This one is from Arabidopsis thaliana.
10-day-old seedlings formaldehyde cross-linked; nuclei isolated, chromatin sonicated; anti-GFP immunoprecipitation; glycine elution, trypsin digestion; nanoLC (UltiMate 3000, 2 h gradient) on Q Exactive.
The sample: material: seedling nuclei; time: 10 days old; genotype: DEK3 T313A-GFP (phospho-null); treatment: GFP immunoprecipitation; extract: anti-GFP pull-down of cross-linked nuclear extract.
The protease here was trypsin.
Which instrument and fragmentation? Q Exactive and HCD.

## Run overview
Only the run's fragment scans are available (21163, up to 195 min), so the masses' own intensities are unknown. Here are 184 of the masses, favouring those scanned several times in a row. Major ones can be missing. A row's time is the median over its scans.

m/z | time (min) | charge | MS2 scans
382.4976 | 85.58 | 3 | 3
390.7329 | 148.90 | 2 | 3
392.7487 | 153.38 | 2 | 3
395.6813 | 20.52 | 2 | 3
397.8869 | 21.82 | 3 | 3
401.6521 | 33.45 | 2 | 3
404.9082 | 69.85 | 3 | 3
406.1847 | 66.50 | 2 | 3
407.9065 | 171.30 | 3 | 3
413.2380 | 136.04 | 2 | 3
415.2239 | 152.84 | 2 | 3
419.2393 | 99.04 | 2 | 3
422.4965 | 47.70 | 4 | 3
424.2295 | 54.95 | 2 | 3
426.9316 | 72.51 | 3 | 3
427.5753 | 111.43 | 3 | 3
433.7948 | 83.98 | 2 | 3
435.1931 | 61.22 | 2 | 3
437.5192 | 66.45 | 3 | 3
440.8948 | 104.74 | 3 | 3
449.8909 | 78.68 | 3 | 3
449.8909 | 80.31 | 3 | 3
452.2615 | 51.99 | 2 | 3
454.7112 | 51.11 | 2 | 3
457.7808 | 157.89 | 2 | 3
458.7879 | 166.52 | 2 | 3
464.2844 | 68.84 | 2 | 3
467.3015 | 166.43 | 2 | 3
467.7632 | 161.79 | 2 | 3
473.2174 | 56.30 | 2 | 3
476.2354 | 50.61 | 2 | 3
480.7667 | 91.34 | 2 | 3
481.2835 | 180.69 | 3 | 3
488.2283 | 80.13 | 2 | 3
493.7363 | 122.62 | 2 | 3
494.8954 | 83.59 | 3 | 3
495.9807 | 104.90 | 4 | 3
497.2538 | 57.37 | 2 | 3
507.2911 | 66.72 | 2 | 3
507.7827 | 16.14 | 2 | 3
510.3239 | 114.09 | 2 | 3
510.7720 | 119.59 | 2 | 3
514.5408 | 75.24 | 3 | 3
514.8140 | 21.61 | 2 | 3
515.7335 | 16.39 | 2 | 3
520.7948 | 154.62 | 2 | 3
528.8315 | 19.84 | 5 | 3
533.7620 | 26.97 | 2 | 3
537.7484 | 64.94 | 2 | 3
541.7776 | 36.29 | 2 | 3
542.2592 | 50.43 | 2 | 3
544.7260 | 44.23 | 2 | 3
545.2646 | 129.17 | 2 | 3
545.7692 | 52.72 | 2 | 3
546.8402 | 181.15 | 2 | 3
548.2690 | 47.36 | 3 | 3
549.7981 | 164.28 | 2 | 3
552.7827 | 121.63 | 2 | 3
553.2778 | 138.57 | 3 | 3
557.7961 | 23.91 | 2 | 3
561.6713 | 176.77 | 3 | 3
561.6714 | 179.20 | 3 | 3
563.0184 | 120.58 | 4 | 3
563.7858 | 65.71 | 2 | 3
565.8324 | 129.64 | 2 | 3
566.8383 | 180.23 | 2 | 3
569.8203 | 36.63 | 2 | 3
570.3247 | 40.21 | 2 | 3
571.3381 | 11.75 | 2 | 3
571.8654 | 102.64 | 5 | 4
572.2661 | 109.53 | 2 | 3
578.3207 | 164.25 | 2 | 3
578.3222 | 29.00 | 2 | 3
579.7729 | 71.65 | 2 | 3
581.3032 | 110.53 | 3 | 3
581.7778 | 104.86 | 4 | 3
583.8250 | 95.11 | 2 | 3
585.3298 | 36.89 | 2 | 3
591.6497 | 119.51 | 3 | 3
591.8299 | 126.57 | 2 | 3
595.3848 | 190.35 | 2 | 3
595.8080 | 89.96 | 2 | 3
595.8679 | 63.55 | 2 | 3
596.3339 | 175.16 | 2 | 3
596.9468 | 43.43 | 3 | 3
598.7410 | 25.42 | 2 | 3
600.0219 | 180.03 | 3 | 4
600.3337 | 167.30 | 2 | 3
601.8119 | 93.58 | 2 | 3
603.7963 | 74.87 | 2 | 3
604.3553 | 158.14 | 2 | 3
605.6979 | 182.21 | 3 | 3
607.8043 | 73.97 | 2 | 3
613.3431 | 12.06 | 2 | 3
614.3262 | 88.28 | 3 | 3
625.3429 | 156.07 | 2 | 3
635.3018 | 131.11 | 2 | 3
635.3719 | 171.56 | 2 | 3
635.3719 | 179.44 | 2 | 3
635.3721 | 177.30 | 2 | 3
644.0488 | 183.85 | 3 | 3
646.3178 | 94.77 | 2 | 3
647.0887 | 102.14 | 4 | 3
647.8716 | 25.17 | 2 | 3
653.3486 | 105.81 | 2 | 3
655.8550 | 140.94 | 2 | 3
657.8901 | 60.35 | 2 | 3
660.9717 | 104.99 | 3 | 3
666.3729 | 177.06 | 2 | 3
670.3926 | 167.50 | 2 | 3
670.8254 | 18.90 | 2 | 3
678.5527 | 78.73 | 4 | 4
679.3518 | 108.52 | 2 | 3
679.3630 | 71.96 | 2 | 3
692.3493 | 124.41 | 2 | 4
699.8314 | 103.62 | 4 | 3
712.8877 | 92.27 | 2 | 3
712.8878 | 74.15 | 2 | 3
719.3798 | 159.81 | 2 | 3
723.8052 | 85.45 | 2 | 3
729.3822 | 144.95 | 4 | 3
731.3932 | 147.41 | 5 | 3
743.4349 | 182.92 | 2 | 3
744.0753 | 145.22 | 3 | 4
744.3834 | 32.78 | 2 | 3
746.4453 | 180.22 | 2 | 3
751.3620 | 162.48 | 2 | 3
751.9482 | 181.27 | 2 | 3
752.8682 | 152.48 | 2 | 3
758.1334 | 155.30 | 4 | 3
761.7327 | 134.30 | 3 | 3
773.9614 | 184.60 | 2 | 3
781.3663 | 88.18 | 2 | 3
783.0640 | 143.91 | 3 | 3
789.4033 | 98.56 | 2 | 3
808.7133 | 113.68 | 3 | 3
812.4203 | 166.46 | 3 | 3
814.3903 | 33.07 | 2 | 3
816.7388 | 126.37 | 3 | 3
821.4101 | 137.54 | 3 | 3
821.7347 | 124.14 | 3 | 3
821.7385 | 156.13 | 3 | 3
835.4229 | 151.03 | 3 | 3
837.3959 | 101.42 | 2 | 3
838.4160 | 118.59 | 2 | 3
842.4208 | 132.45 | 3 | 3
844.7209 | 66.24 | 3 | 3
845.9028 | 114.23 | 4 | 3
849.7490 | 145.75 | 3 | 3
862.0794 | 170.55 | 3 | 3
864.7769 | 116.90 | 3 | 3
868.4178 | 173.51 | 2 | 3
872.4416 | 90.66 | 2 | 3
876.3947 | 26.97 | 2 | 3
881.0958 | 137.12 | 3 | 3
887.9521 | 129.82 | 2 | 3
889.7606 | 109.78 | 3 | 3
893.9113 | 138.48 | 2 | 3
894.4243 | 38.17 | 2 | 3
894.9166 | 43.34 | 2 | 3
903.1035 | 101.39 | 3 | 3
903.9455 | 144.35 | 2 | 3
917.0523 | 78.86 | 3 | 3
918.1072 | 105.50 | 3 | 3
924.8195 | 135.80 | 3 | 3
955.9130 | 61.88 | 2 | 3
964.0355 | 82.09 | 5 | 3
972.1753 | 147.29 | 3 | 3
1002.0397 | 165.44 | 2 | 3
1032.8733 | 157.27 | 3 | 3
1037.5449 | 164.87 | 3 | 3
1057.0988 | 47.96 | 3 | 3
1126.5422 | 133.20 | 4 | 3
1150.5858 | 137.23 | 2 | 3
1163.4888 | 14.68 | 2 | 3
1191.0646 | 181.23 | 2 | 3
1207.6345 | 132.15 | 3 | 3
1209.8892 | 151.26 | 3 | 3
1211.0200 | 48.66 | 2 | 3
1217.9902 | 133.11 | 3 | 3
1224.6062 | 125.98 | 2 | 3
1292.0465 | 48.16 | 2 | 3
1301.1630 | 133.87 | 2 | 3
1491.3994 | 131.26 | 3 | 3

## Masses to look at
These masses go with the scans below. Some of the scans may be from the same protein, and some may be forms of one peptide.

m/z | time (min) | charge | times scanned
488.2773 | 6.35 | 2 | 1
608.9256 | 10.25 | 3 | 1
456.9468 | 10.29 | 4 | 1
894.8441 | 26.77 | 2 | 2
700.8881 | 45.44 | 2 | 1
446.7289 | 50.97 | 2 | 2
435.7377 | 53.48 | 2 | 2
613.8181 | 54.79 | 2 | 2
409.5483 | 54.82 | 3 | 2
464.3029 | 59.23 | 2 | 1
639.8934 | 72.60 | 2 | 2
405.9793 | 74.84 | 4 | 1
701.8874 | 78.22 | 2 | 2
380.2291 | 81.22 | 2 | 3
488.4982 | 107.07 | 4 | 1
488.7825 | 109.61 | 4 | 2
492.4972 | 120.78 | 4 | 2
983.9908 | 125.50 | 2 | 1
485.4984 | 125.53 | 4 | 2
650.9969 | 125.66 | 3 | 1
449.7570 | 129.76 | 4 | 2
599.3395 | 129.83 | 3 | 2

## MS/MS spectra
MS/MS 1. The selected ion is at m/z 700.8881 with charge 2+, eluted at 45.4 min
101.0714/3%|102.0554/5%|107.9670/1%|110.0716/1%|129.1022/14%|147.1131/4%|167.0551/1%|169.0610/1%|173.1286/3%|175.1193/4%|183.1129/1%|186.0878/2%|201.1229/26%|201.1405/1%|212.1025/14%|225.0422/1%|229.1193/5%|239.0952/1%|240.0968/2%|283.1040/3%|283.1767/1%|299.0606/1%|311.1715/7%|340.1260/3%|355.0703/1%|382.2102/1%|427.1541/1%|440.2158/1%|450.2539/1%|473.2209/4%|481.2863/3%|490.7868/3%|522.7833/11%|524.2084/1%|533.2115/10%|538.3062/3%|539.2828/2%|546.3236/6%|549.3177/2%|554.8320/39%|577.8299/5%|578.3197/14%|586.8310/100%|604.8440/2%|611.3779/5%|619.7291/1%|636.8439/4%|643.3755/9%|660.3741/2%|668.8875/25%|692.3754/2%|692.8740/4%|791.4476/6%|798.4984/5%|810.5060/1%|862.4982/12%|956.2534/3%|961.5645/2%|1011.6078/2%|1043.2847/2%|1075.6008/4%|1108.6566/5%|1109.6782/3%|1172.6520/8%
Candidates:
- DIPNVANKVM(ox)RK | almost certain
From: DEK domain-containing chromatin-associated protein 3 (DEK3, Q9SUA1)
Peaks accounted for: y1-H2O at 129.1022, y1 at 147.1131, AN internal at 186.0878, a2 at 201.1229, PN internal at 212.1025, b2 at 229.1193, PNV internal at 311.1715, PNVA internal at 382.2102, b4 at 440.2158, y3 at 450.2539, y8++ at 481.2863, y9++ at 538.3062, b5 at 539.2828, y4 at 549.3177, y10-CH4SO++ at 554.8320, y10-NH3++ at 578.3197, y10++ at 586.8310, y11-CH4SO++ at 611.3779, y11++ at 643.3755, parent-CH4SO++ at 668.8875, parent-NH3++ at 692.3754, y6 at 791.4476, y7-CH4SO at 798.4984, y7 at 862.4982, y8 at 961.5645, y9-CH4SO at 1011.6078, y9 at 1075.6008, y10-CH4SO at 1108.6566, y10 at 1172.6520

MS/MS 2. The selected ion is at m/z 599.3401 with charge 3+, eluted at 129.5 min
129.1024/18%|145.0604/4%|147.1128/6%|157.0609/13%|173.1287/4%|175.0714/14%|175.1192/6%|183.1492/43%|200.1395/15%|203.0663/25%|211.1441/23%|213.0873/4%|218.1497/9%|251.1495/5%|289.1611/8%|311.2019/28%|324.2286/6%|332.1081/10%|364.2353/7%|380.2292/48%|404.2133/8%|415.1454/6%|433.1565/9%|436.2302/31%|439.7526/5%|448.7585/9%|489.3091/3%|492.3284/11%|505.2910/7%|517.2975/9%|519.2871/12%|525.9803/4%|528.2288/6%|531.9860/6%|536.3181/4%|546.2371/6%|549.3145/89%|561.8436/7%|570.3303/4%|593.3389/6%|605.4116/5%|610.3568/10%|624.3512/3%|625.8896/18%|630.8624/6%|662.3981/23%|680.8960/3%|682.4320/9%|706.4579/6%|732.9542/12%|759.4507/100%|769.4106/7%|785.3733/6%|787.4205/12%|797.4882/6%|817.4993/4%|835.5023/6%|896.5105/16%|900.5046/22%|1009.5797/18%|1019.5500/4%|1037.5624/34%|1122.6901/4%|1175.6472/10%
Candidates:
- SDETLKLLHPILFGGR | almost certain
From: DEK domain-containing chromatin-associated protein 3 (DEK3, Q9SUA1)
Peaks accounted for: a2 at 175.0714, y1 at 175.1192, PI-CO internal at 183.1492, b2 at 203.0663, PI internal at 211.1441, LH internal at 251.1495, y3 at 289.1611, PIL internal at 324.2286, b3 at 332.1081, LLH internal at 364.2353, y7++ at 380.2292, b4-H2O at 415.1454, b4 at 433.1565, y4 at 436.2302, y8++ at 448.7585, KLLH internal at 492.3284, b9++ at 519.2871, b5-H2O at 528.2288, y14+++ at 531.9860, b5 at 546.2371, y5 at 549.3145, y10++ at 561.8436, y15+++ at 570.3303, parent-H2O+++ at 593.3389, b11++ at 624.3512, y11++ at 625.8896, y6 at 662.3981, b12++ at 680.8960, y12++ at 682.4320, y13++ at 732.9542, y7 at 759.4507, b7-H2O at 769.4106, b7 at 787.4205, y8 at 896.5105, b8 at 900.5046, b9-H2O at 1019.5500, b9 at 1037.5624

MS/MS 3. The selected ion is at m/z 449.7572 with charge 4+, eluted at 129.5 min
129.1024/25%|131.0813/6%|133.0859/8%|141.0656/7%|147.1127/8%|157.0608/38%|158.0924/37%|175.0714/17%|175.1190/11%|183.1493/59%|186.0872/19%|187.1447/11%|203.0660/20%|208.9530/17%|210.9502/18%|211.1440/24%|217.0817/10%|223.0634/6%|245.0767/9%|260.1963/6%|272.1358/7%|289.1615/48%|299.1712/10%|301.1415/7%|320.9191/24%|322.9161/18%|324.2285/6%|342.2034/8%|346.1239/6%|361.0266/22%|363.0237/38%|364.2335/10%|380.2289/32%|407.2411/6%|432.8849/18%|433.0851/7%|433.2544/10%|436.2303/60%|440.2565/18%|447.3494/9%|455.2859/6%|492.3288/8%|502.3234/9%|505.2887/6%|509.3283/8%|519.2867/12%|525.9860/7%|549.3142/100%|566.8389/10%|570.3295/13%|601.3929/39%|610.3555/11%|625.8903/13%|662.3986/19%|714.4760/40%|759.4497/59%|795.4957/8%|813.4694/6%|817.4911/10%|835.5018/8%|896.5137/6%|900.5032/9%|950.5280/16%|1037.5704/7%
Same neutral mass as scan 2, at another charge and at about the same time. The peaks in common include scan 2's y4, y5, y6, y7, y7++, y8, y11++ and y15+++.
Candidates:
- SDETLKLLHPILFGGR | almost certain
From: DEK domain-containing chromatin-associated protein 3 (DEK3, Q9SUA1)
Peaks accounted for: y1-NH3 at 158.0924, a2 at 175.0714, y1 at 175.1190, PI-CO internal at 183.1493, b2 at 203.0660, PI internal at 211.1440, DE-CO internal at 217.0817, DE internal at 245.0767, y3-NH3 at 272.1358, y3 at 289.1615, PIL internal at 324.2285, DET internal at 346.1239, LLH internal at 364.2335, y7++ at 380.2289, y4 at 436.2303, y12+++ at 455.2859, KLLH internal at 492.3288, b9++ at 519.2867, y5 at 549.3142, y15+++ at 570.3295, y11++ at 625.8903, y6 at 662.3986, y7 at 759.4497, y8 at 896.5137, b8 at 900.5032, b9 at 1037.5704

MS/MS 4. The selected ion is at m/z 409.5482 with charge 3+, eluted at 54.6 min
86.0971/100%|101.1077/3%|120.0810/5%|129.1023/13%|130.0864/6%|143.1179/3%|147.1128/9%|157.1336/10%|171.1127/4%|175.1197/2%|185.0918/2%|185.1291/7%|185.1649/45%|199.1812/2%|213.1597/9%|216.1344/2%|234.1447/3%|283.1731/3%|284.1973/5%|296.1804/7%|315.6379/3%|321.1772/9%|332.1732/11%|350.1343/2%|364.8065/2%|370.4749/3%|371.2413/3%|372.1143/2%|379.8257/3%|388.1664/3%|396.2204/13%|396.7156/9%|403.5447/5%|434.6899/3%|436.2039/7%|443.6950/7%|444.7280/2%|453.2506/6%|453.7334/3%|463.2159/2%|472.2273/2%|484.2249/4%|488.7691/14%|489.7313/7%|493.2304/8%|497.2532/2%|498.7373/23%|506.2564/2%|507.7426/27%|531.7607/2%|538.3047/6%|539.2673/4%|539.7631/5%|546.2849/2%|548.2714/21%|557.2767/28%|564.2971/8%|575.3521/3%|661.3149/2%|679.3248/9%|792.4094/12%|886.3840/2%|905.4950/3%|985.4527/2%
Candidates: unassigned

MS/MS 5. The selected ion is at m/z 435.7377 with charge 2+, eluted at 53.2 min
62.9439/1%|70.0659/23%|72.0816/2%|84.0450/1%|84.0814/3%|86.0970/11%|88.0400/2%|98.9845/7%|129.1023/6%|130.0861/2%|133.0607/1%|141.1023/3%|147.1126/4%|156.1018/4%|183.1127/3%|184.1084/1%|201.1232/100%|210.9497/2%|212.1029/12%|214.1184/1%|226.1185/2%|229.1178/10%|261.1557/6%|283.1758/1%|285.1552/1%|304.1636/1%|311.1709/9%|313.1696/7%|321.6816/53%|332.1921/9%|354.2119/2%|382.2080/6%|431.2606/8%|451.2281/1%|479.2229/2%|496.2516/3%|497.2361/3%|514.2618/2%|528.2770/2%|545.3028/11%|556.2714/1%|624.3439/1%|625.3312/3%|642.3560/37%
Compared with scan 1, the neutral mass is about 530.30 Da lighter. The peaks in common include scan 1's b2 and y1. Moved by the same mass, divided by the ion's charge: that scan's y7 to 332.1921 (y3 here), y8 to 431.2606 (y4 here), y9 to 545.3028 (y5 here), y10 to 642.3560 (y6 here), y10++ to 321.6816 (y6++ here).
Candidates:
- DIPNVANK | almost certain
From: DEK domain-containing chromatin-associated protein 3 (DEK3, Q9SUA1)
Peaks accounted for: imm P at 70.0659, imm V at 72.0816, imm K-NH3 at 84.0814, imm L/I at 86.0970, a1 at 88.0400, y1-H2O at 129.1023, y1-NH3 at 130.0861, y1 at 147.1126, PN-CO internal at 184.1084, a2 at 201.1232, PN internal at 212.1029, NV internal at 214.1184, b2 at 229.1178, y2 at 261.1557, NVA internal at 285.1552, PNV internal at 311.1709, y6-NH3++ at 313.1696, y6++ at 321.6816, y3 at 332.1921, PNVA internal at 382.2080, y4 at 431.2606, PNVAN internal at 496.2516, y5-NH3 at 528.2770, y5 at 545.3028, y6-NH3 at 625.3312, y6 at 642.3560

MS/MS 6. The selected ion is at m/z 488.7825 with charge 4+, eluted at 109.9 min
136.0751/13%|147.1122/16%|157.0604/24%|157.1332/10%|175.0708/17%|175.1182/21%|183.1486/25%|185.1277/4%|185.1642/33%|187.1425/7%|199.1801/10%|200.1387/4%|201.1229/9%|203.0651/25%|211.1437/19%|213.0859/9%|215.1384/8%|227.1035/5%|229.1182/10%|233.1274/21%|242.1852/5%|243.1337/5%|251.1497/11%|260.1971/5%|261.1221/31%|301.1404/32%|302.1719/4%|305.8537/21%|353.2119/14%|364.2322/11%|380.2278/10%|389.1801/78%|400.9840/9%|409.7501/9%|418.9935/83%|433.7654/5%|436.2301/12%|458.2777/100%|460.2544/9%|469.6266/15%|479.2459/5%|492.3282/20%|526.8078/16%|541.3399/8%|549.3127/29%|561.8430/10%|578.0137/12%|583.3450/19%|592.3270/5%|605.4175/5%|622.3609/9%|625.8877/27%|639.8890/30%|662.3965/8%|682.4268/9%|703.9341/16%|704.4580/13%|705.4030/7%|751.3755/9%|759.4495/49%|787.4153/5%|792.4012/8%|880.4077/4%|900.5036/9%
Against scan 3, the neutral mass is about 156.10 Da heavier. Shared peaks include scan 3's b2, b8 and y1. Shifted by that mass, divided by the ion's charge: scan 3's y4 to 592.3270 (y5 here), y5 to 705.4030 (y6 here), y7++ to 458.2777 (y8++ here), y11++ to 703.9341 (y12++ here), y15+++ to 622.3609 (y16+++ here).
Candidates:
- SDETLKLLHPILFGGRR | almost certain
From: DEK domain-containing chromatin-associated protein 3 (DEK3, Q9SUA1)
Peaks accounted for: a2 at 175.0708, y1 at 175.1182, b2 at 203.0651, y8+++ at 305.8537, y6++ at 353.2119, LLH internal at 364.2322, y7++ at 409.7501, y8++ at 458.2777, y12+++ at 469.6266, KLLH internal at 492.3282, y9++ at 526.8078, y10++ at 583.3450, y5 at 592.3270, y16+++ at 622.3609, y11++ at 639.8890, y12++ at 703.9341, y6 at 705.4030, b7 at 787.4153, b8 at 900.5036

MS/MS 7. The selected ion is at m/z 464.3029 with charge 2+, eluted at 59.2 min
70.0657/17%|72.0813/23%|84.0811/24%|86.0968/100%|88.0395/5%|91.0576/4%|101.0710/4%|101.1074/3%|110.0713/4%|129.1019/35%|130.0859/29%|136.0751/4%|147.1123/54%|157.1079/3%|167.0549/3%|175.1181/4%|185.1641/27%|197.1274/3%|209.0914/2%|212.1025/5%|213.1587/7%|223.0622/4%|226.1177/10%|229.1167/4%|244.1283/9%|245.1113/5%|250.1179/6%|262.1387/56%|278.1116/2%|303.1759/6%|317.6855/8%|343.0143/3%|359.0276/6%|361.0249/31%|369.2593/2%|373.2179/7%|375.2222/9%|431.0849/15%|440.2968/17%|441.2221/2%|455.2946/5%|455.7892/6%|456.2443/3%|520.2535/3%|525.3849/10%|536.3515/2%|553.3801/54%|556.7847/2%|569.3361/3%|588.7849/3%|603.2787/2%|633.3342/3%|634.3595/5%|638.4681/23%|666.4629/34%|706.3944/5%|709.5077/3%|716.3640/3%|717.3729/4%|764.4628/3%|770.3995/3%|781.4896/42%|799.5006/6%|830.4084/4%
Candidates:
- RLVALIDK | almost certain
From: DEK domain-containing chromatin-associated protein 3 (DEK3, Q9SUA1)
Peaks accounted for: imm V at 72.0813, imm K-NH3 at 84.0811, imm L/I at 86.0968, imm D at 88.0395, imm K at 101.1074, y1-H2O at 129.1019, y1-NH3 at 130.0859, y1 at 147.1123, LV-CO internal at 185.1641, LV internal at 213.1587, ID internal at 229.1167, y2-H2O at 244.1283, y2-NH3 at 245.1113, y2 at 262.1387, b3 at 369.2593, y3 at 375.2222, b4 at 440.2968, parent-H2O++ at 455.2946, parent-NH3++ at 455.7892, a5 at 525.3849, b5-NH3 at 536.3515, b5 at 553.3801, a6 at 638.4681, b6 at 666.4629, b7-NH3 at 764.4628, b7 at 781.4896

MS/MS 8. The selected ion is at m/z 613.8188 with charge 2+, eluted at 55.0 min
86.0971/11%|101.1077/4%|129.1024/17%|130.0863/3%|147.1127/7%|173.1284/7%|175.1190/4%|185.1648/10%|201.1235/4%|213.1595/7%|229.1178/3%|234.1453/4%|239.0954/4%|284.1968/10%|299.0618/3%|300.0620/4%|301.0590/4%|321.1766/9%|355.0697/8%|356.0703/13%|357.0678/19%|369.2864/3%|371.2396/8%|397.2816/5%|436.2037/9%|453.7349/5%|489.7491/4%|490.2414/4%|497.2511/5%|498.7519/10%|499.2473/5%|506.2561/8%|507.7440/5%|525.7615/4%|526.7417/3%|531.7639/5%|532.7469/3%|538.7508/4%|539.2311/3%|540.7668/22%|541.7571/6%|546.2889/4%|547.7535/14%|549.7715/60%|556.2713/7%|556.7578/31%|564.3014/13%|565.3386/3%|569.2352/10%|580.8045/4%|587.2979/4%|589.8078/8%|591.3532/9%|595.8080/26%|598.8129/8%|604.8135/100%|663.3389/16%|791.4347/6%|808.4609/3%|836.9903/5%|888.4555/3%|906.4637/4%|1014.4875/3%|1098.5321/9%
Candidates:
- LVALIDKDSSK with a calcium ion in place of two protons (+37.947 Da); the site is not settled | highly likely
From: DEK domain-containing chromatin-associated protein 3 (DEK3, Q9SUA1)
Peaks accounted for: imm L/I at 86.0971, imm K at 101.1077, y1-H2O at 129.1024, y1-NH3 at 130.0863, y1 at 147.1127, a2 at 185.1648, b2 at 213.1595, y2 at 234.1453, b3 at 284.1968, y3 at 321.1766, a4 at 369.2864, b4 at 397.2816, y4 at 436.2037, b8++ at 453.7349, b9++ at 497.2511, y9++ at 507.7440, b10-H2O++ at 531.7639, b10++ at 540.7668, y5-H2O at 546.2889, y5 at 564.3014, parent-H2O++ at 604.8135, b6 at 663.3389, b7 at 791.4347, b8-H2O at 888.4555, b8 at 906.4637, y9 at 1014.4875

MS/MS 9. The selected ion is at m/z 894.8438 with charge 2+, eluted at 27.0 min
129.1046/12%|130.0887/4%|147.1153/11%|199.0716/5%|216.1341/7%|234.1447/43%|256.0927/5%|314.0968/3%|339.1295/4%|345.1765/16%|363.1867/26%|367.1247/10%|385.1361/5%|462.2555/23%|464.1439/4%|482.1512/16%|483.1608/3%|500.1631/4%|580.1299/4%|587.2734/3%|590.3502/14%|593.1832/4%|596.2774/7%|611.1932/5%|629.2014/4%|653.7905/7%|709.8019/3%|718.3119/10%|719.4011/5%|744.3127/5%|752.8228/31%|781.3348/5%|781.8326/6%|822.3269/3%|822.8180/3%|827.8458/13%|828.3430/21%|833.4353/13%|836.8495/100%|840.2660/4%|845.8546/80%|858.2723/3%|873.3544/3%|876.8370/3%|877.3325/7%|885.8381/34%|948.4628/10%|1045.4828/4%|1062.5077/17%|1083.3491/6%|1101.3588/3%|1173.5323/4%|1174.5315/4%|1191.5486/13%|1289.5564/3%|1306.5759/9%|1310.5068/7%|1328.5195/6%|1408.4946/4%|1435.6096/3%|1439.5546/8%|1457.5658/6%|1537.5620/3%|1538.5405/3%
Candidates:
- EGS(ph)EDENDNEKVESK | almost certain
From: DEK domain-containing chromatin-associated protein 3 (DEK3, Q9SUA1)
Peaks accounted for: y1-NH3 at 130.0887, y1 at 147.1153, y2-H2O at 216.1341, y2 at 234.1447, b3-H3PO4 at 256.0927, y3-H2O at 345.1765, y3 at 363.1867, b4-H3PO4 at 385.1361, y4 at 462.2555, b5-H3PO4 at 500.1631, b5-H2O at 580.1299, y10-H2O++ at 587.2734, y5 at 590.3502, y10++ at 596.2774, b6-H3PO4 at 629.2014, y11++ at 653.7905, y12-NH3++ at 709.8019, y12++ at 718.3119, y13-H3PO4++ at 752.8228, y14-H3PO4++ at 781.3348, y14-H3PO4++ 13C at 781.8326, y7 at 833.4353, parent-H3PO4++ at 845.8546, b8-H3PO4 at 858.2723, parent-H2O++ at 885.8381, y8 at 948.4628, y9-NH3 at 1045.4828, y9 at 1062.5077, b10-H3PO4 at 1101.3588, y10-H2O at 1173.5323, y10-NH3 at 1174.5315, y10 at 1191.5486, y11-NH3 at 1289.5564, y11 at 1306.5759, b12-H3PO4 at 1328.5195, b12-H2O at 1408.4946, y12 at 1435.6096, b13-H3PO4 at 1457.5658

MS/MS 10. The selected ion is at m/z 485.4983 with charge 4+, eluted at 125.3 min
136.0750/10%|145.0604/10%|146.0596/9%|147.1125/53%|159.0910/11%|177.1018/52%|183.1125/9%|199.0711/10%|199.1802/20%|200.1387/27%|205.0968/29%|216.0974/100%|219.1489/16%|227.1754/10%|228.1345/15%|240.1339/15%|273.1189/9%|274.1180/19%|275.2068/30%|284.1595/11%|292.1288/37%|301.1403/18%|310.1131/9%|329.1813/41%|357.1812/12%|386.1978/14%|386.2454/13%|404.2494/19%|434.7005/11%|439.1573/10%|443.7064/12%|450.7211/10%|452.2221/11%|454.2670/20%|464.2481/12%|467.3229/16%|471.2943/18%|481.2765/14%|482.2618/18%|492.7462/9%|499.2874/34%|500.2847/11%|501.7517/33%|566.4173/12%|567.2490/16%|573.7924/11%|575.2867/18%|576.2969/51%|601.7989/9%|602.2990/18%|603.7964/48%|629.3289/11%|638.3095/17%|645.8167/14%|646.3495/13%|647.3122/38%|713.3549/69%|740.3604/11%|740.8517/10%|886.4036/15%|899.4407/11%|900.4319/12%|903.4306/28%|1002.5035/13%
Candidates:
- TNILGFSGFVW(kyn)HGDEKK | highly likely
From: DEK domain-containing chromatin-associated protein 3 (DEK3, Q9SUA1)
Peaks accounted for: SG internal at 145.0604, y1 at 147.1125, imm W at 159.0910, GF-CO internal at 177.1018, b2-NH3 at 199.0711, IL-CO internal at 199.1802, NI-CO internal at 200.1387, GF internal at 205.0968, b2 at 216.0974, IL internal at 227.1754, NI internal at 228.1345, GFS-H2O internal at 274.1180, y2 at 275.2068, GFS internal at 292.1288, HGD internal at 310.1131, b3 at 329.1813, y6++ at 357.1812, y3 at 404.2494, HGDE internal at 439.1573, y7-NH3++ at 443.7064, y7++ at 452.2221, a5 at 471.2943, b5-H2O at 481.2765, b5-NH3 at 482.2618, y8-H2O++ at 492.7462, b5 at 499.2874, y8++ at 501.7517, y9++ at 575.2867, y5 at 576.2969, y10++ at 603.7964, b6-NH3 at 629.3289, y11-H2O++ at 638.3095, b6 at 646.3495, y11++ at 647.3122, y6 at 713.3549, y13-NH3++ at 740.8517, y7-NH3 at 886.4036, y7 at 903.4306, y8 at 1002.5035

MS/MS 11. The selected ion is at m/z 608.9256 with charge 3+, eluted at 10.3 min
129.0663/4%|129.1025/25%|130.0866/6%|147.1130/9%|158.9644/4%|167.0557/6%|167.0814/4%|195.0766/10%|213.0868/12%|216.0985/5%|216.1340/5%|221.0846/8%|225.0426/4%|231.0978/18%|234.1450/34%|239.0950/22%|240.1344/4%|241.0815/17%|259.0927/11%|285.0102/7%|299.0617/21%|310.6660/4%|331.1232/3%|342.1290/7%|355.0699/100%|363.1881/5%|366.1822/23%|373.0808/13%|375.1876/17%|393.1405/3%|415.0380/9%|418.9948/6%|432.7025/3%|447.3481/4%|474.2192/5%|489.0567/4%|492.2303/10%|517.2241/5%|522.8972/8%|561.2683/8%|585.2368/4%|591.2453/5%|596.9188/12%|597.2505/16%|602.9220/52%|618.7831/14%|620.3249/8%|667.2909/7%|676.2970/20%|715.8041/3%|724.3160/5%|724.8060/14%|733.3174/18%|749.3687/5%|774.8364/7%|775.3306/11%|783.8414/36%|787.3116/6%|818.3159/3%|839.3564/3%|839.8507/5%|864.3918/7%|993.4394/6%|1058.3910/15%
Candidates:
- EETNDDKEDEKEESK | almost certain
From: DEK domain-containing chromatin-associated protein 3 (DEK3, Q9SUA1)
Peaks accounted for: y1-H2O at 129.1025, y1-NH3 at 130.0866, y1 at 147.1130, TN internal at 216.0985, y2-H2O at 216.1340, a2 at 231.0978, y2 at 234.1450, b2-H2O at 241.0815, b2 at 259.0927, y5++ at 310.6660, TND internal at 331.1232, b3-H2O at 342.1290, y3 at 363.1881, y6-H2O++ at 366.1822, y6++ at 375.1876, y7++ at 432.7025, y4-H2O at 474.2192, y4 at 492.2303, y13+++ at 522.8972, y9++ at 561.2683, parent-H2O+++ at 602.9220, y10++ at 618.7831, y5 at 620.3249, y11-H2O++ at 667.2909, y11++ at 676.2970, y12-H2O++ at 724.3160, y12-NH3++ at 724.8060, y12++ at 733.3174, y6 at 749.3687, y13-H2O++ at 774.8364, y13-NH3++ at 775.3306, y13++ at 783.8414, b13-H2O++ at 787.3116, y14-H2O++ at 839.3564, y14-NH3++ at 839.8507, y7 at 864.3918, y8 at 993.4394, b9-H2O at 1058.3910

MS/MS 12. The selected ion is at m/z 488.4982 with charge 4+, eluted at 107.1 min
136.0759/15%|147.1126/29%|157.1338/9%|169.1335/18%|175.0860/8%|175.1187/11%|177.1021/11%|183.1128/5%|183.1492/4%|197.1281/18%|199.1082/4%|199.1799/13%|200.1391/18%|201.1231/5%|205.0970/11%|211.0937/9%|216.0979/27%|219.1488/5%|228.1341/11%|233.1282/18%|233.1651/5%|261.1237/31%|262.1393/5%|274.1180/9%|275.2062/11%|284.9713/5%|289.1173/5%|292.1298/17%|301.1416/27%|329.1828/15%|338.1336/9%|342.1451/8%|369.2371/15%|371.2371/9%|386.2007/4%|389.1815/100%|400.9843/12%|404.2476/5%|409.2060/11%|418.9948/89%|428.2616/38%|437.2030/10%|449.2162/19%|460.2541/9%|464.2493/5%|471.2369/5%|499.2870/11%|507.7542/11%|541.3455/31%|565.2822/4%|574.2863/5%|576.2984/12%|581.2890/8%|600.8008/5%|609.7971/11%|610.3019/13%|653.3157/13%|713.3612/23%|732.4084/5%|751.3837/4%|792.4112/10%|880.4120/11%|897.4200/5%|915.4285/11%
Relative to scan 10, this peptide measures about 12.00 Da heavier. The peaks in common include that scan's b2, b3, b5, y1, y2, y3, y5 and y6. Moved by the same mass, divided by the ion's charge: that scan's y7 to 915.4285, y8++ to 507.7542, y9++ to 581.2890, y10++ to 609.7971, y11++ to 653.3157.
Candidates:
- TNILGFSGFVW(ox)HGDEKK | highly likely
From: DEK domain-containing chromatin-associated protein 3 (DEK3, Q9SUA1)
Peaks accounted for: y1 at 147.1126, b2 at 216.0979, GFS-H2O internal at 274.1180, y2 at 275.2062, GFS internal at 292.1298, b3 at 329.1828, y3 at 404.2476, y7-H2O++ at 449.2162, b5 at 499.2870, y8++ at 507.7542, y5 at 576.2984, y9++ at 581.2890, y10-H2O++ at 600.8008, y10++ at 609.7971, y10++ 13C at 610.3019, y11++ at 653.3157, y6 at 713.3612, y7-H2O at 897.4200, y7 at 915.4285

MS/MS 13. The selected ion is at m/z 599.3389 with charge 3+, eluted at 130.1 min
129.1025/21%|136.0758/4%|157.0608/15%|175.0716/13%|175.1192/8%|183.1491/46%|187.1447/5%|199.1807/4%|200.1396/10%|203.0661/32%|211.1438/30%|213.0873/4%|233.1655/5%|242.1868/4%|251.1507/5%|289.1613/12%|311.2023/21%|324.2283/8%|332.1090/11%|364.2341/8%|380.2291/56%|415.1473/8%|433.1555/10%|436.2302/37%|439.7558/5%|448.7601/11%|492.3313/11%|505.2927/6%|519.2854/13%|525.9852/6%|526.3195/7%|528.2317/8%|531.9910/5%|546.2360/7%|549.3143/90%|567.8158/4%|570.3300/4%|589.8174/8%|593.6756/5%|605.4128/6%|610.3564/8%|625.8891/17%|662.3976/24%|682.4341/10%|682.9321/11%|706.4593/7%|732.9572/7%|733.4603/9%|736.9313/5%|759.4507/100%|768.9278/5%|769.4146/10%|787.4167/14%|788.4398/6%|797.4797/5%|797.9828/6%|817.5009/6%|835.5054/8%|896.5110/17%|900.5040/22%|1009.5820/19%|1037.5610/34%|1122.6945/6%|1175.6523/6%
Same precursor as scan 2. Recurring here: scan 2's y7++, y8, y8++, y11++, y12++, y13++, y14+++ and y15+++.
Candidates:
- SDETLKLLHPILFGGR | almost certain
From: DEK domain-containing chromatin-associated protein 3 (DEK3, Q9SUA1)
Peaks accounted for: a2 at 175.0716, y1 at 175.1192, PI-CO internal at 183.1491, b2 at 203.0661, PI internal at 211.1438, LK internal at 242.1868, LH internal at 251.1507, y3 at 289.1613, PIL internal at 324.2283, b3 at 332.1090, LLH internal at 364.2341, y7++ at 380.2291, b4-H2O at 415.1473, b4 at 433.1555, y4 at 436.2302, y8++ at 448.7601, KLLH internal at 492.3313, b9++ at 519.2854, b5-H2O at 528.2317, y14+++ at 531.9910, b5 at 546.2360, y5 at 549.3143, b10++ at 567.8158, y15+++ at 570.3300, y11++ at 625.8891, y6 at 662.3976, y12++ at 682.4341, y12++ 13C at 682.9321, y13++ at 732.9572, y13++ 13C at 733.4603, y7 at 759.4507, b7-H2O at 769.4146, b7 at 787.4167, y14++ at 797.4797, y14++ 13C at 797.9828, y8 at 896.5110, b8 at 900.5040, y9 at 1009.5820, b9 at 1037.5610

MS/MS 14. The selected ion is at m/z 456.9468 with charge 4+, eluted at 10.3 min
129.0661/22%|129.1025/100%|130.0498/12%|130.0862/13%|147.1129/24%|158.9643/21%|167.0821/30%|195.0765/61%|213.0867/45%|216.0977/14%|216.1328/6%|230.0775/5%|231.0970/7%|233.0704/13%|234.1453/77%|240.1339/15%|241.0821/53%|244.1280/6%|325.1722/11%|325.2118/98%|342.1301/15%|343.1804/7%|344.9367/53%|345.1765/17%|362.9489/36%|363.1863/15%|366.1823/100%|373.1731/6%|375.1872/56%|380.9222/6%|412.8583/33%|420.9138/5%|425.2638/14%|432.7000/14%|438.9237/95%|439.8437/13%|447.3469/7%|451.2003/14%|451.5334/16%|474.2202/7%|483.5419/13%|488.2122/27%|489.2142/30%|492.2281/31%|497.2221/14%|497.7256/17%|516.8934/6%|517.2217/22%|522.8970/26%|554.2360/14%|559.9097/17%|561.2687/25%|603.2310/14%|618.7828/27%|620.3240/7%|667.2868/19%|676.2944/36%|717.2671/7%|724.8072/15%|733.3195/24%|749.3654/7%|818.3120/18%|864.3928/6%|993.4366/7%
The same neutral mass as scan 11, at another charge and at about the same time. The peaks in common include scan 11's y7, y7++, y8, y9++, y10++, y11++, y12++ and y13+++.
Candidates:
- EETNDDKEDEKEESK | almost certain
From: DEK domain-containing chromatin-associated protein 3 (DEK3, Q9SUA1)
Peaks accounted for: y1-H2O at 129.1025, y1-NH3 at 130.0862, y1 at 147.1129, TN internal at 216.0977, y2-H2O at 216.1328, ND internal at 230.0775, a2 at 231.0970, y2 at 234.1453, b2-H2O at 241.0821, DK internal at 244.1280, b3-H2O at 342.1301, y3-H2O at 345.1765, y3 at 363.1863, y6-H2O++ at 366.1823, DKE internal at 373.1731, y6++ at 375.1872, y10+++ at 412.8583, y7++ at 432.7000, y11+++ at 451.2003, y11+++ 13C at 451.5334, y4-H2O at 474.2202, y8-H2O++ at 488.2122, y12+++ at 489.2142, y4 at 492.2281, y8++ at 497.2221, y8++ 13C at 497.7256, y13+++ at 522.8970, y9++ at 561.2687, b10++ at 603.2310, y10++ at 618.7828, y5 at 620.3240, y11-H2O++ at 667.2868, y11++ at 676.2944, y12-NH3++ at 724.8072, y12++ at 733.3195, y6 at 749.3654, y7 at 864.3928, y8 at 993.4366

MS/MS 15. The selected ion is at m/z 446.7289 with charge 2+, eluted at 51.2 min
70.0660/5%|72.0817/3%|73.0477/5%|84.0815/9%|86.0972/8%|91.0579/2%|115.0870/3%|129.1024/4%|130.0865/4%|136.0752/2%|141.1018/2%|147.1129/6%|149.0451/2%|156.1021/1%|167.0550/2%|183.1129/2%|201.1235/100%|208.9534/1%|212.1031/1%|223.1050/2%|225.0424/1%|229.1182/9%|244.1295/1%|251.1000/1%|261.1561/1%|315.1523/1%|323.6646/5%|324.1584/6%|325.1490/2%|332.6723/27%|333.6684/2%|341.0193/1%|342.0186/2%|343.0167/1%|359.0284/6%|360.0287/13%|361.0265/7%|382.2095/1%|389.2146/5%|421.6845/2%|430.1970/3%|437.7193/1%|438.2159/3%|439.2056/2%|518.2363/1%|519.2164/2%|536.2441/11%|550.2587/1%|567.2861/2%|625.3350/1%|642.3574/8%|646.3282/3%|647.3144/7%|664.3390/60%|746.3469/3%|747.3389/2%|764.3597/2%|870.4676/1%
Candidates: unassigned

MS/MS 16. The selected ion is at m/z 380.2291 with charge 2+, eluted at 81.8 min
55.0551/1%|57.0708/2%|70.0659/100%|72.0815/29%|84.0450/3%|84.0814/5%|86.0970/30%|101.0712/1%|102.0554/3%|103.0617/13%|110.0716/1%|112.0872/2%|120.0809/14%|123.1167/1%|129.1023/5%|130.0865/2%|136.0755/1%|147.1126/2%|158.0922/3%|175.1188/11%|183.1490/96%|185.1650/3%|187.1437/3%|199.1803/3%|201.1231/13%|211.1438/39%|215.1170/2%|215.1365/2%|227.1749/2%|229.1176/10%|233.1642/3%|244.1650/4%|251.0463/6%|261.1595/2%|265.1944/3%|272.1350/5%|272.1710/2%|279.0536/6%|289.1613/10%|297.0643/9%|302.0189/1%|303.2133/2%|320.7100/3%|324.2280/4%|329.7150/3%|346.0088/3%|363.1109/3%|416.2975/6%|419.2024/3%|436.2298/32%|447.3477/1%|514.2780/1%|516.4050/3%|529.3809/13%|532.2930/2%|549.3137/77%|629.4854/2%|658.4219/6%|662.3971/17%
Against scan 13, the neutral mass is about 1036.55 Da lighter. Shared peaks include scan 13's y1, y3, y4, y5 and y6.
Candidates:
- PILFGGR | almost certain
From: DEK domain-containing chromatin-associated protein 3 (DEK3, Q9SUA1)
Peaks accounted for: imm P at 70.0659, imm L/I at 86.0970, imm R-NH3 at 112.0872, imm F at 120.0809, y1-NH3 at 158.0922, y1 at 175.1188, a2 at 183.1490, IL-CO internal at 199.1803, b2 at 211.1438, IL internal at 227.1749, LF-CO internal at 233.1642, LF internal at 261.1595, y3-NH3 at 272.1350, y3 at 289.1613, b3 at 324.2280, y4-NH3 at 419.2024, y4 at 436.2298, y5 at 549.3137, y6 at 662.3971

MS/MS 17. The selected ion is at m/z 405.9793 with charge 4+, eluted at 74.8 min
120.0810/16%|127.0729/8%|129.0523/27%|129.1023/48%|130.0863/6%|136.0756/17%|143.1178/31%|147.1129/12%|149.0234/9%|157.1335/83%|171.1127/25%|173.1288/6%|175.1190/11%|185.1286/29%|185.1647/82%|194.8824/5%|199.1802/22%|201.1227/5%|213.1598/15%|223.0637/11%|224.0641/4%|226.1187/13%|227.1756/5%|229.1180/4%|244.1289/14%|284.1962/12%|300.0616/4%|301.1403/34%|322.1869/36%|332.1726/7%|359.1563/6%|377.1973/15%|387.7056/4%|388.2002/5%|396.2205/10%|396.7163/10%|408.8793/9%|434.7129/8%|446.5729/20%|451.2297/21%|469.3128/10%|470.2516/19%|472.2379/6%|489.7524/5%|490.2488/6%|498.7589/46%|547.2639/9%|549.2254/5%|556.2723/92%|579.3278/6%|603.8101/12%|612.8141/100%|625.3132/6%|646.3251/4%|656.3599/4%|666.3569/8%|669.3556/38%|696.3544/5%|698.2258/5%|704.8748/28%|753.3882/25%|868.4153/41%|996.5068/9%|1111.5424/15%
Against scan 8, this peptide measures about 394.27 Da heavier. Recurring here: scan 8's b2 and b3. Moved by the same mass, divided by the ion's charge: scan 8's y9++ to 704.8748 (y12++ here).
Candidates:
- LVALIDKDSSKEFR | almost certain
From: DEK domain-containing chromatin-associated protein 3 (DEK3, Q9SUA1)
Peaks accounted for: imm F at 120.0810, VA-CO internal at 143.1178, AL-CO internal at 157.1335, VA internal at 171.1127, y1 at 175.1190, AL internal at 185.1286, a2 at 185.1647, LI-CO internal at 199.1802, ID-CO internal at 201.1227, b2 at 213.1598, y3++ at 226.1187, LI internal at 227.1756, ID internal at 229.1180, DK internal at 244.1289, b3 at 284.1962, y2 at 322.1869, DKD internal at 359.1563, y6++ at 377.1973, y10+++ at 408.8793, y7++ at 434.7129, y11+++ at 446.5729, y3 at 451.2297, y12+++ at 470.2516, IDKD internal at 472.2379, y8-H2O++ at 489.7524, y8-NH3++ at 490.2488, y8++ at 498.7589, y9-H2O++ at 547.2639, y9++ at 556.2723, y4 at 579.3278, y10-H2O++ at 603.8101, y10++ at 612.8141, y5 at 666.3569, y11++ at 669.3556, y12-NH3++ at 696.3544, y12++ at 704.8748, y6 at 753.3882, y7 at 868.4153, y8 at 996.5068, y9 at 1111.5424

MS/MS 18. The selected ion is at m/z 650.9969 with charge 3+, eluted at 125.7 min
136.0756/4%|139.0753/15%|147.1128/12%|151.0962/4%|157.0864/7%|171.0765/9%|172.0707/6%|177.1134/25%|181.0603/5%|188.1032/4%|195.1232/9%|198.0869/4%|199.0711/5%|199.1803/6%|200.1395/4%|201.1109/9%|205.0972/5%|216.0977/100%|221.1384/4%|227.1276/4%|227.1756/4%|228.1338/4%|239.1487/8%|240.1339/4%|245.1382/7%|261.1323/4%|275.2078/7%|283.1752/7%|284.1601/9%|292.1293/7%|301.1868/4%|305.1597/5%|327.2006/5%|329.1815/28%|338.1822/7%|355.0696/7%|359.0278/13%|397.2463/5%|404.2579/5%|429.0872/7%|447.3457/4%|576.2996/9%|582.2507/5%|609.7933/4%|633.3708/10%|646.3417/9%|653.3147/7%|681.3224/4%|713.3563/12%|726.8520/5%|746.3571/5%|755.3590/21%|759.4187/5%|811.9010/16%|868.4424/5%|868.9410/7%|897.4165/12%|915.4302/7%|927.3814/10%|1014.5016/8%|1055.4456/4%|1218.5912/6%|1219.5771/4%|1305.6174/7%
Same neutral mass as scan 12, in a different charge state, but 19 min later. Recurring here: scan 12's b3, y1, y2, y5, y6, y7, y10++ and y11++.
Candidates:
- TNILGFSGFVW(ox)HGDEKK | highly likely
From: DEK domain-containing chromatin-associated protein 3 (DEK3, Q9SUA1)
Peaks accounted for: y1 at 147.1128, a2 at 188.1032, b2-H2O at 198.0869, b2-NH3 at 199.0711, IL-CO internal at 199.1803, NI-CO internal at 200.1395, GF internal at 205.0972, b2 at 216.0977, IL internal at 227.1756, NI internal at 228.1338, y2 at 275.2078, GFS internal at 292.1293, a3 at 301.1868, b3 at 329.1815, y5 at 576.2996, y10++ at 609.7933, y11++ at 653.3147, y6 at 713.3563, y12++ at 726.8520, y13-H2O++ at 746.3571, y13++ at 755.3590, y14++ at 811.9010, y15++ at 868.4424, y15++ 13C at 868.9410, y7-H2O at 897.4165, y7 at 915.4302, y8 at 1014.5016, y10 at 1218.5912, y11 at 1305.6174

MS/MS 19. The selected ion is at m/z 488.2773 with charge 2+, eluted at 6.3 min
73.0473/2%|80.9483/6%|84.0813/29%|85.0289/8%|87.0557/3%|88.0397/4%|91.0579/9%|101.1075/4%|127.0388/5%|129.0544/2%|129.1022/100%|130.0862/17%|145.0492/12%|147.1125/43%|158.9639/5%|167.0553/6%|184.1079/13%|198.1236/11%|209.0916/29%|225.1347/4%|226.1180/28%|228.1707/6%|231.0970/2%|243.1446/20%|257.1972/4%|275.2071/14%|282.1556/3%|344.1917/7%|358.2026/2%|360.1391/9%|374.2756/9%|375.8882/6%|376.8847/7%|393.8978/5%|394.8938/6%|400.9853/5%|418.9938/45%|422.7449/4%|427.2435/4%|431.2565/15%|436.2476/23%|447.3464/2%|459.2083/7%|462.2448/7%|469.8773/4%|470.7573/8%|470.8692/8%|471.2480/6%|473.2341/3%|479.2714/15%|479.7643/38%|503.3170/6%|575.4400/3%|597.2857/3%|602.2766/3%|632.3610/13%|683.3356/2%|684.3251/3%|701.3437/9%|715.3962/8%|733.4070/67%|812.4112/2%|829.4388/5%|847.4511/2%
Candidates:
- NKTEEVKK | almost certain
From: DEK domain-containing chromatin-associated protein 3 (DEK3, Q9SUA1)
Peaks accounted for: imm K-NH3 at 84.0813, a1 at 87.0557, imm K at 101.1075, y1-H2O at 129.1022, y1-NH3 at 130.0862, y1 at 147.1125, b2-H2O at 225.1347, b2-NH3 at 226.1180, VK internal at 228.1707, TE internal at 231.0970, b2 at 243.1446, y2-H2O at 257.1972, y2 at 275.2071, b3 at 344.1917, y6-H2O++ at 358.2026, TEE internal at 360.1391, y3 at 374.2756, y7-NH3++ at 422.7449, y7++ at 431.2565, TEEV internal at 459.2083, b4 at 473.2341, parent-H2O++ at 479.2714, parent-NH3++ at 479.7643, y4 at 503.3170, b5 at 602.2766, y5 at 632.3610, b6-H2O at 683.3356, b6 at 701.3437, y6-H2O at 715.3962, y6 at 733.4070, b7-NH3 at 812.4112, b7 at 829.4388

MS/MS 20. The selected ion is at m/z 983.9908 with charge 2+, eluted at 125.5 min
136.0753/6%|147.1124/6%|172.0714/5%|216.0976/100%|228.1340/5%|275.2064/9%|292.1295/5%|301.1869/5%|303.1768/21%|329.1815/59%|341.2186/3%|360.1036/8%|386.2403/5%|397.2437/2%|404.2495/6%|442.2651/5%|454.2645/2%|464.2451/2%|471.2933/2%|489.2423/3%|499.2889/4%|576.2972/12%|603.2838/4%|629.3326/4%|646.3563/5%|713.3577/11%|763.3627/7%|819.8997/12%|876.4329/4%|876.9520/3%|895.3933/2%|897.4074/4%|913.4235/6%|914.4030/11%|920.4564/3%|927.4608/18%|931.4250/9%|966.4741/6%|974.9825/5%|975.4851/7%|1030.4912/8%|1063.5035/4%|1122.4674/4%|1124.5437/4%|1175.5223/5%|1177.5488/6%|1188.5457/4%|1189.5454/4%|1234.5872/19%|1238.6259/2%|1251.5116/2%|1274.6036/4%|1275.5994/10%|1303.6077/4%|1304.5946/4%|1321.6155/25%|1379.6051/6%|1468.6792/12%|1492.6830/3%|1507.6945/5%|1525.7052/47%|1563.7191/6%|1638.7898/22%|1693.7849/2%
Relative to scan 18, this peptide measures about 16.00 Da heavier. Recurring here: scan 18's b2, b3, y1, y2, y5 and y6. Moved by the same mass, divided by the ion's charge: scan 18's y7 to 931.4250, y8 to 1030.4912, y10 to 1234.5872, y11 to 1321.6155, y13++ to 763.3627.
Candidates:
- TNILGFSGFVW(diox)HGDEKK | highly likely
From: DEK domain-containing chromatin-associated protein 3 (DEK3, Q9SUA1)
Peaks accounted for: y1 at 147.1124, b2 at 216.0976, NI internal at 228.1340, y2 at 275.2064, GFS internal at 292.1295, a3 at 301.1869, b3 at 329.1815, NIL internal at 341.2186, y3-H2O at 386.2403, y3 at 404.2495, b4 at 442.2651, a5 at 471.2933, b5 at 499.2889, y5 at 576.2972, b6-NH3 at 629.3326, b6 at 646.3563, y6 at 713.3577, y13++ at 763.3627, y14++ at 819.8997, y15++ at 876.4329, y7-H2O at 913.4235, y7-NH3 at 914.4030, b9-NH3 at 920.4564, y7 at 931.4250, parent-H2O++ at 974.9825, parent-H2O++ 13C at 975.4851, y8 at 1030.4912, y10 at 1234.5872, y11-H2O at 1303.6077, y11-NH3 at 1304.5946, y11 at 1321.6155, y12 at 1468.6792, y13-H2O at 1507.6945, y13 at 1525.7052, b14 at 1563.7191, y14 at 1638.7898

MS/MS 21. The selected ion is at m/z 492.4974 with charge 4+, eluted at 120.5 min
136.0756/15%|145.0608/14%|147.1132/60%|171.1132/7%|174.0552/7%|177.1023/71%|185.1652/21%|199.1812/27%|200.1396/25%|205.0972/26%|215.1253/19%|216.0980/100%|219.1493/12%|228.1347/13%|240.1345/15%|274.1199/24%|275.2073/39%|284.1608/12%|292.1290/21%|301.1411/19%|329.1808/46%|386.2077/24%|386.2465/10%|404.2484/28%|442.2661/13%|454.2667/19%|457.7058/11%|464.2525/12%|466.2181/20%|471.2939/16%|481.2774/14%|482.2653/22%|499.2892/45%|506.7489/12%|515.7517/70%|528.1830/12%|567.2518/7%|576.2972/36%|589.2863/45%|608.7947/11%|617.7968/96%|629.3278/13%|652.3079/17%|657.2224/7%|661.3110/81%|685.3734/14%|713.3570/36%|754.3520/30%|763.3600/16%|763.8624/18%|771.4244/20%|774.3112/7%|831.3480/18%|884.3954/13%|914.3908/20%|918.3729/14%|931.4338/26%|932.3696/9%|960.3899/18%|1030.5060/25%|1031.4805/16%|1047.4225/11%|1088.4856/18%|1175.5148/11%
The same neutral mass as scan 20, at another charge, but 5 min earlier. The peaks in common include scan 20's y1, y2, y3, y5, y6, y7, y8 and y13++.
Candidates:
- TNILGFSGFVW(diox)HGDEKK | highly likely
From: DEK domain-containing chromatin-associated protein 3 (DEK3, Q9SUA1)
Peaks accounted for: SG internal at 145.0608, y1 at 147.1132, LG internal at 171.1132, GF-CO internal at 177.1023, NI-CO internal at 200.1396, GF internal at 205.0972, b2 at 216.0980, NI internal at 228.1347, GFS-H2O internal at 274.1199, y2 at 275.2073, GFS internal at 292.1290, b3 at 329.1808, y3-H2O at 386.2465, y3 at 404.2484, b4 at 442.2661, y7-NH3++ at 457.7058, y7++ at 466.2181, a5 at 471.2939, b5-H2O at 481.2774, b5-NH3 at 482.2653, b5 at 499.2892, y8-H2O++ at 506.7489, y8++ at 515.7517, W(diox)HGD internal at 528.1830, y5 at 576.2972, y9++ at 589.2863, y10-H2O++ at 608.7947, y10++ at 617.7968, b6-NH3 at 629.3278, y11-H2O++ at 652.3079, y11++ at 661.3110, y6 at 713.3570, y13-H2O++ at 754.3520, y13++ at 763.3600, y13++ 13C at 763.8624, y7-NH3 at 914.3908, y7 at 931.4338, y8 at 1030.5060

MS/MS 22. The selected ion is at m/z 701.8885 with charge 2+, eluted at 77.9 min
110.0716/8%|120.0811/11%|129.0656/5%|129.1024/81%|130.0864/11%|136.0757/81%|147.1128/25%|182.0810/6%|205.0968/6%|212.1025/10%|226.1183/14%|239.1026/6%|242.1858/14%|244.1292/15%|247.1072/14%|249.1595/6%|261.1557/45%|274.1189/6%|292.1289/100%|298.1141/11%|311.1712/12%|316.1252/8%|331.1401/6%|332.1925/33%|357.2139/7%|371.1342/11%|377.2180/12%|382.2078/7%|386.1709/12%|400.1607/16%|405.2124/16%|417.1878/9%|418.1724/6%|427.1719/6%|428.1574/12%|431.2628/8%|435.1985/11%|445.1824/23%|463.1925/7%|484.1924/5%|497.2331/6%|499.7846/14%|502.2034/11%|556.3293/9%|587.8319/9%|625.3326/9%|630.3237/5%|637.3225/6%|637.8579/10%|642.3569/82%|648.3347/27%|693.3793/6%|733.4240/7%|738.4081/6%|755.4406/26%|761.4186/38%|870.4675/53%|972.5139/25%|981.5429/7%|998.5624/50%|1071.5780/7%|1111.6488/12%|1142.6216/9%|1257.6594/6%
Against scan 5, this peptide measures about 532.30 Da heavier. Shared peaks include scan 5's y1, y2, y3, y4 and y6. Moved by the same mass: that scan's b2 to 761.4186 (b7 here).
Candidates:
- GAYLKDIPNVANK | almost certain
From: DEK domain-containing chromatin-associated protein 3 (DEK3, Q9SUA1)
Peaks accounted for: b2 at 129.0656, y1-H2O at 129.1024, y1-NH3 at 130.0864, imm Y at 136.0757, y1 at 147.1128, PN internal at 212.1025, LK internal at 242.1858, y2-NH3 at 244.1292, y2 at 261.1557, b3-H2O at 274.1189, b3 at 292.1289, PNV internal at 311.1712, y3 at 332.1925, LKD internal at 357.2139, a4 at 377.2180, PNVA internal at 382.2078, b4 at 405.2124, y4 at 431.2628, y9++ at 499.7846, y10++ at 556.3293, y6-NH3 at 625.3326, b6-H2O at 630.3237, y11++ at 637.8579, y6 at 642.3569, b6 at 648.3347, parent-NH3++ at 693.3793, a7 at 733.4240, y7-NH3 at 738.4081, y7 at 755.4406, b7 at 761.4186, y8 at 870.4675, b9 at 972.5139, y9-NH3 at 981.5429, y9 at 998.5624, b10 at 1071.5780, y10 at 1111.6488, b11 at 1142.6216

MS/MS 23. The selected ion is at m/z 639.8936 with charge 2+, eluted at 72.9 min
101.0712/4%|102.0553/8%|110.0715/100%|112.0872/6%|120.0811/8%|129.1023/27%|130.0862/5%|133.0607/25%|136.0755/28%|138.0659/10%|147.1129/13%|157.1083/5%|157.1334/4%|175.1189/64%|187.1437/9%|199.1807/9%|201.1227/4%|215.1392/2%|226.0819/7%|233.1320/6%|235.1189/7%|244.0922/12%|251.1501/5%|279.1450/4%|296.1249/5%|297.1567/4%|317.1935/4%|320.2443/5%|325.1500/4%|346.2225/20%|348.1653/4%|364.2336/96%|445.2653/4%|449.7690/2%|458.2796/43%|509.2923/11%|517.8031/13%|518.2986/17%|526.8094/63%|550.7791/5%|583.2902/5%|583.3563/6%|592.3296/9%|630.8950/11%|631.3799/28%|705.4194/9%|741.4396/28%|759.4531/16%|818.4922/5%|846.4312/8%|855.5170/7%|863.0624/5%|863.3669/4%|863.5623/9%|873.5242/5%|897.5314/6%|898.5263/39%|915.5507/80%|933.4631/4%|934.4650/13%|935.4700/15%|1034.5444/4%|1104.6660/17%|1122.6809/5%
Against scan 6, this peptide measures about 673.33 Da lighter. Recurring here: scan 6's y1, y5, y6, y8++, y9++ and y10++.
Candidates:
- LLHPILFGGRR | almost certain
From: DEK domain-containing chromatin-associated protein 3 (DEK3, Q9SUA1)
Peaks accounted for: imm H at 110.0715, imm R-NH3 at 112.0872, imm F at 120.0811, y1-H2O at 157.1083, y1 at 175.1189, a2 at 199.1807, HP internal at 235.1189, LH internal at 251.1501, b3-H2O at 346.2225, b3 at 364.2336, y4 at 445.2653, y8-NH3++ at 449.7690, y8++ at 458.2796, y9-NH3++ at 518.2986, y9++ at 526.8094, y10++ at 583.3563, y5 at 592.3296, parent-NH3++ at 631.3799, y6 at 705.4194, y7 at 818.4922, y8-NH3 at 898.5263, y8 at 915.5507, b10 at 1104.6660

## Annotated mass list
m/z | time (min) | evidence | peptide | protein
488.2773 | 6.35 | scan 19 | NKTEEVKK | DEK3
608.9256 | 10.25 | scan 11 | EETNDDKEDEKEESK | DEK3
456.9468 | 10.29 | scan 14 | EETNDDKEDEKEESK | DEK3
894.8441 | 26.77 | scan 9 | EGS(ph)EDENDNEKVESK | DEK3
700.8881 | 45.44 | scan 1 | DIPNVANKVM(ox)RK | DEK3
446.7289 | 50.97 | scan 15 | no label | -
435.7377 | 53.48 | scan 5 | DIPNVANK | DEK3
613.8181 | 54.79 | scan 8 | LVALIDKDSSK + a calcium ion in place of two protons (+37.947 Da) (site open) | DEK3
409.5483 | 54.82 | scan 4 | no label | -
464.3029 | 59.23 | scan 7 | RLVALIDK | DEK3
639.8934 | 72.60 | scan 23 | LLHPILFGGRR | DEK3
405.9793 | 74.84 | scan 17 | LVALIDKDSSKEFR | DEK3
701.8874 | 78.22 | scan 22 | GAYLKDIPNVANK | DEK3
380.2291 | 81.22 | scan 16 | PILFGGR | DEK3
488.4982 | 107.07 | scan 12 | TNILGFSGFVW(ox)HGDEKK | DEK3
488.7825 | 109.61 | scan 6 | SDETLKLLHPILFGGRR | DEK3
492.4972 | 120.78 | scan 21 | TNILGFSGFVW(diox)HGDEKK | DEK3
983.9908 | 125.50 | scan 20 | TNILGFSGFVW(diox)HGDEKK | DEK3
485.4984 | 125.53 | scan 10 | TNILGFSGFVW(kyn)HGDEKK | DEK3
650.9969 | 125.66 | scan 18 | TNILGFSGFVW(ox)HGDEKK | DEK3
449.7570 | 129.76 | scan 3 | SDETLKLLHPILFGGR | DEK3
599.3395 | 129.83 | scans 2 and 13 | SDETLKLLHPILFGGR | DEK3

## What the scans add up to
- Scans 1, 2, 3, 5, 6, 7, 8, 9, 10, 11, 12, 13, 14, 16, 17, 18, 19, 20, 21, 22 and 23: 14 peptides of DEK domain-containing chromatin-associated protein 3 (DEK3, Q9SUA1). These scans cover residues 245-259, 267-281, 300-307, 328-342, 348-364, 366-382 and 390-406 of its 763 residues.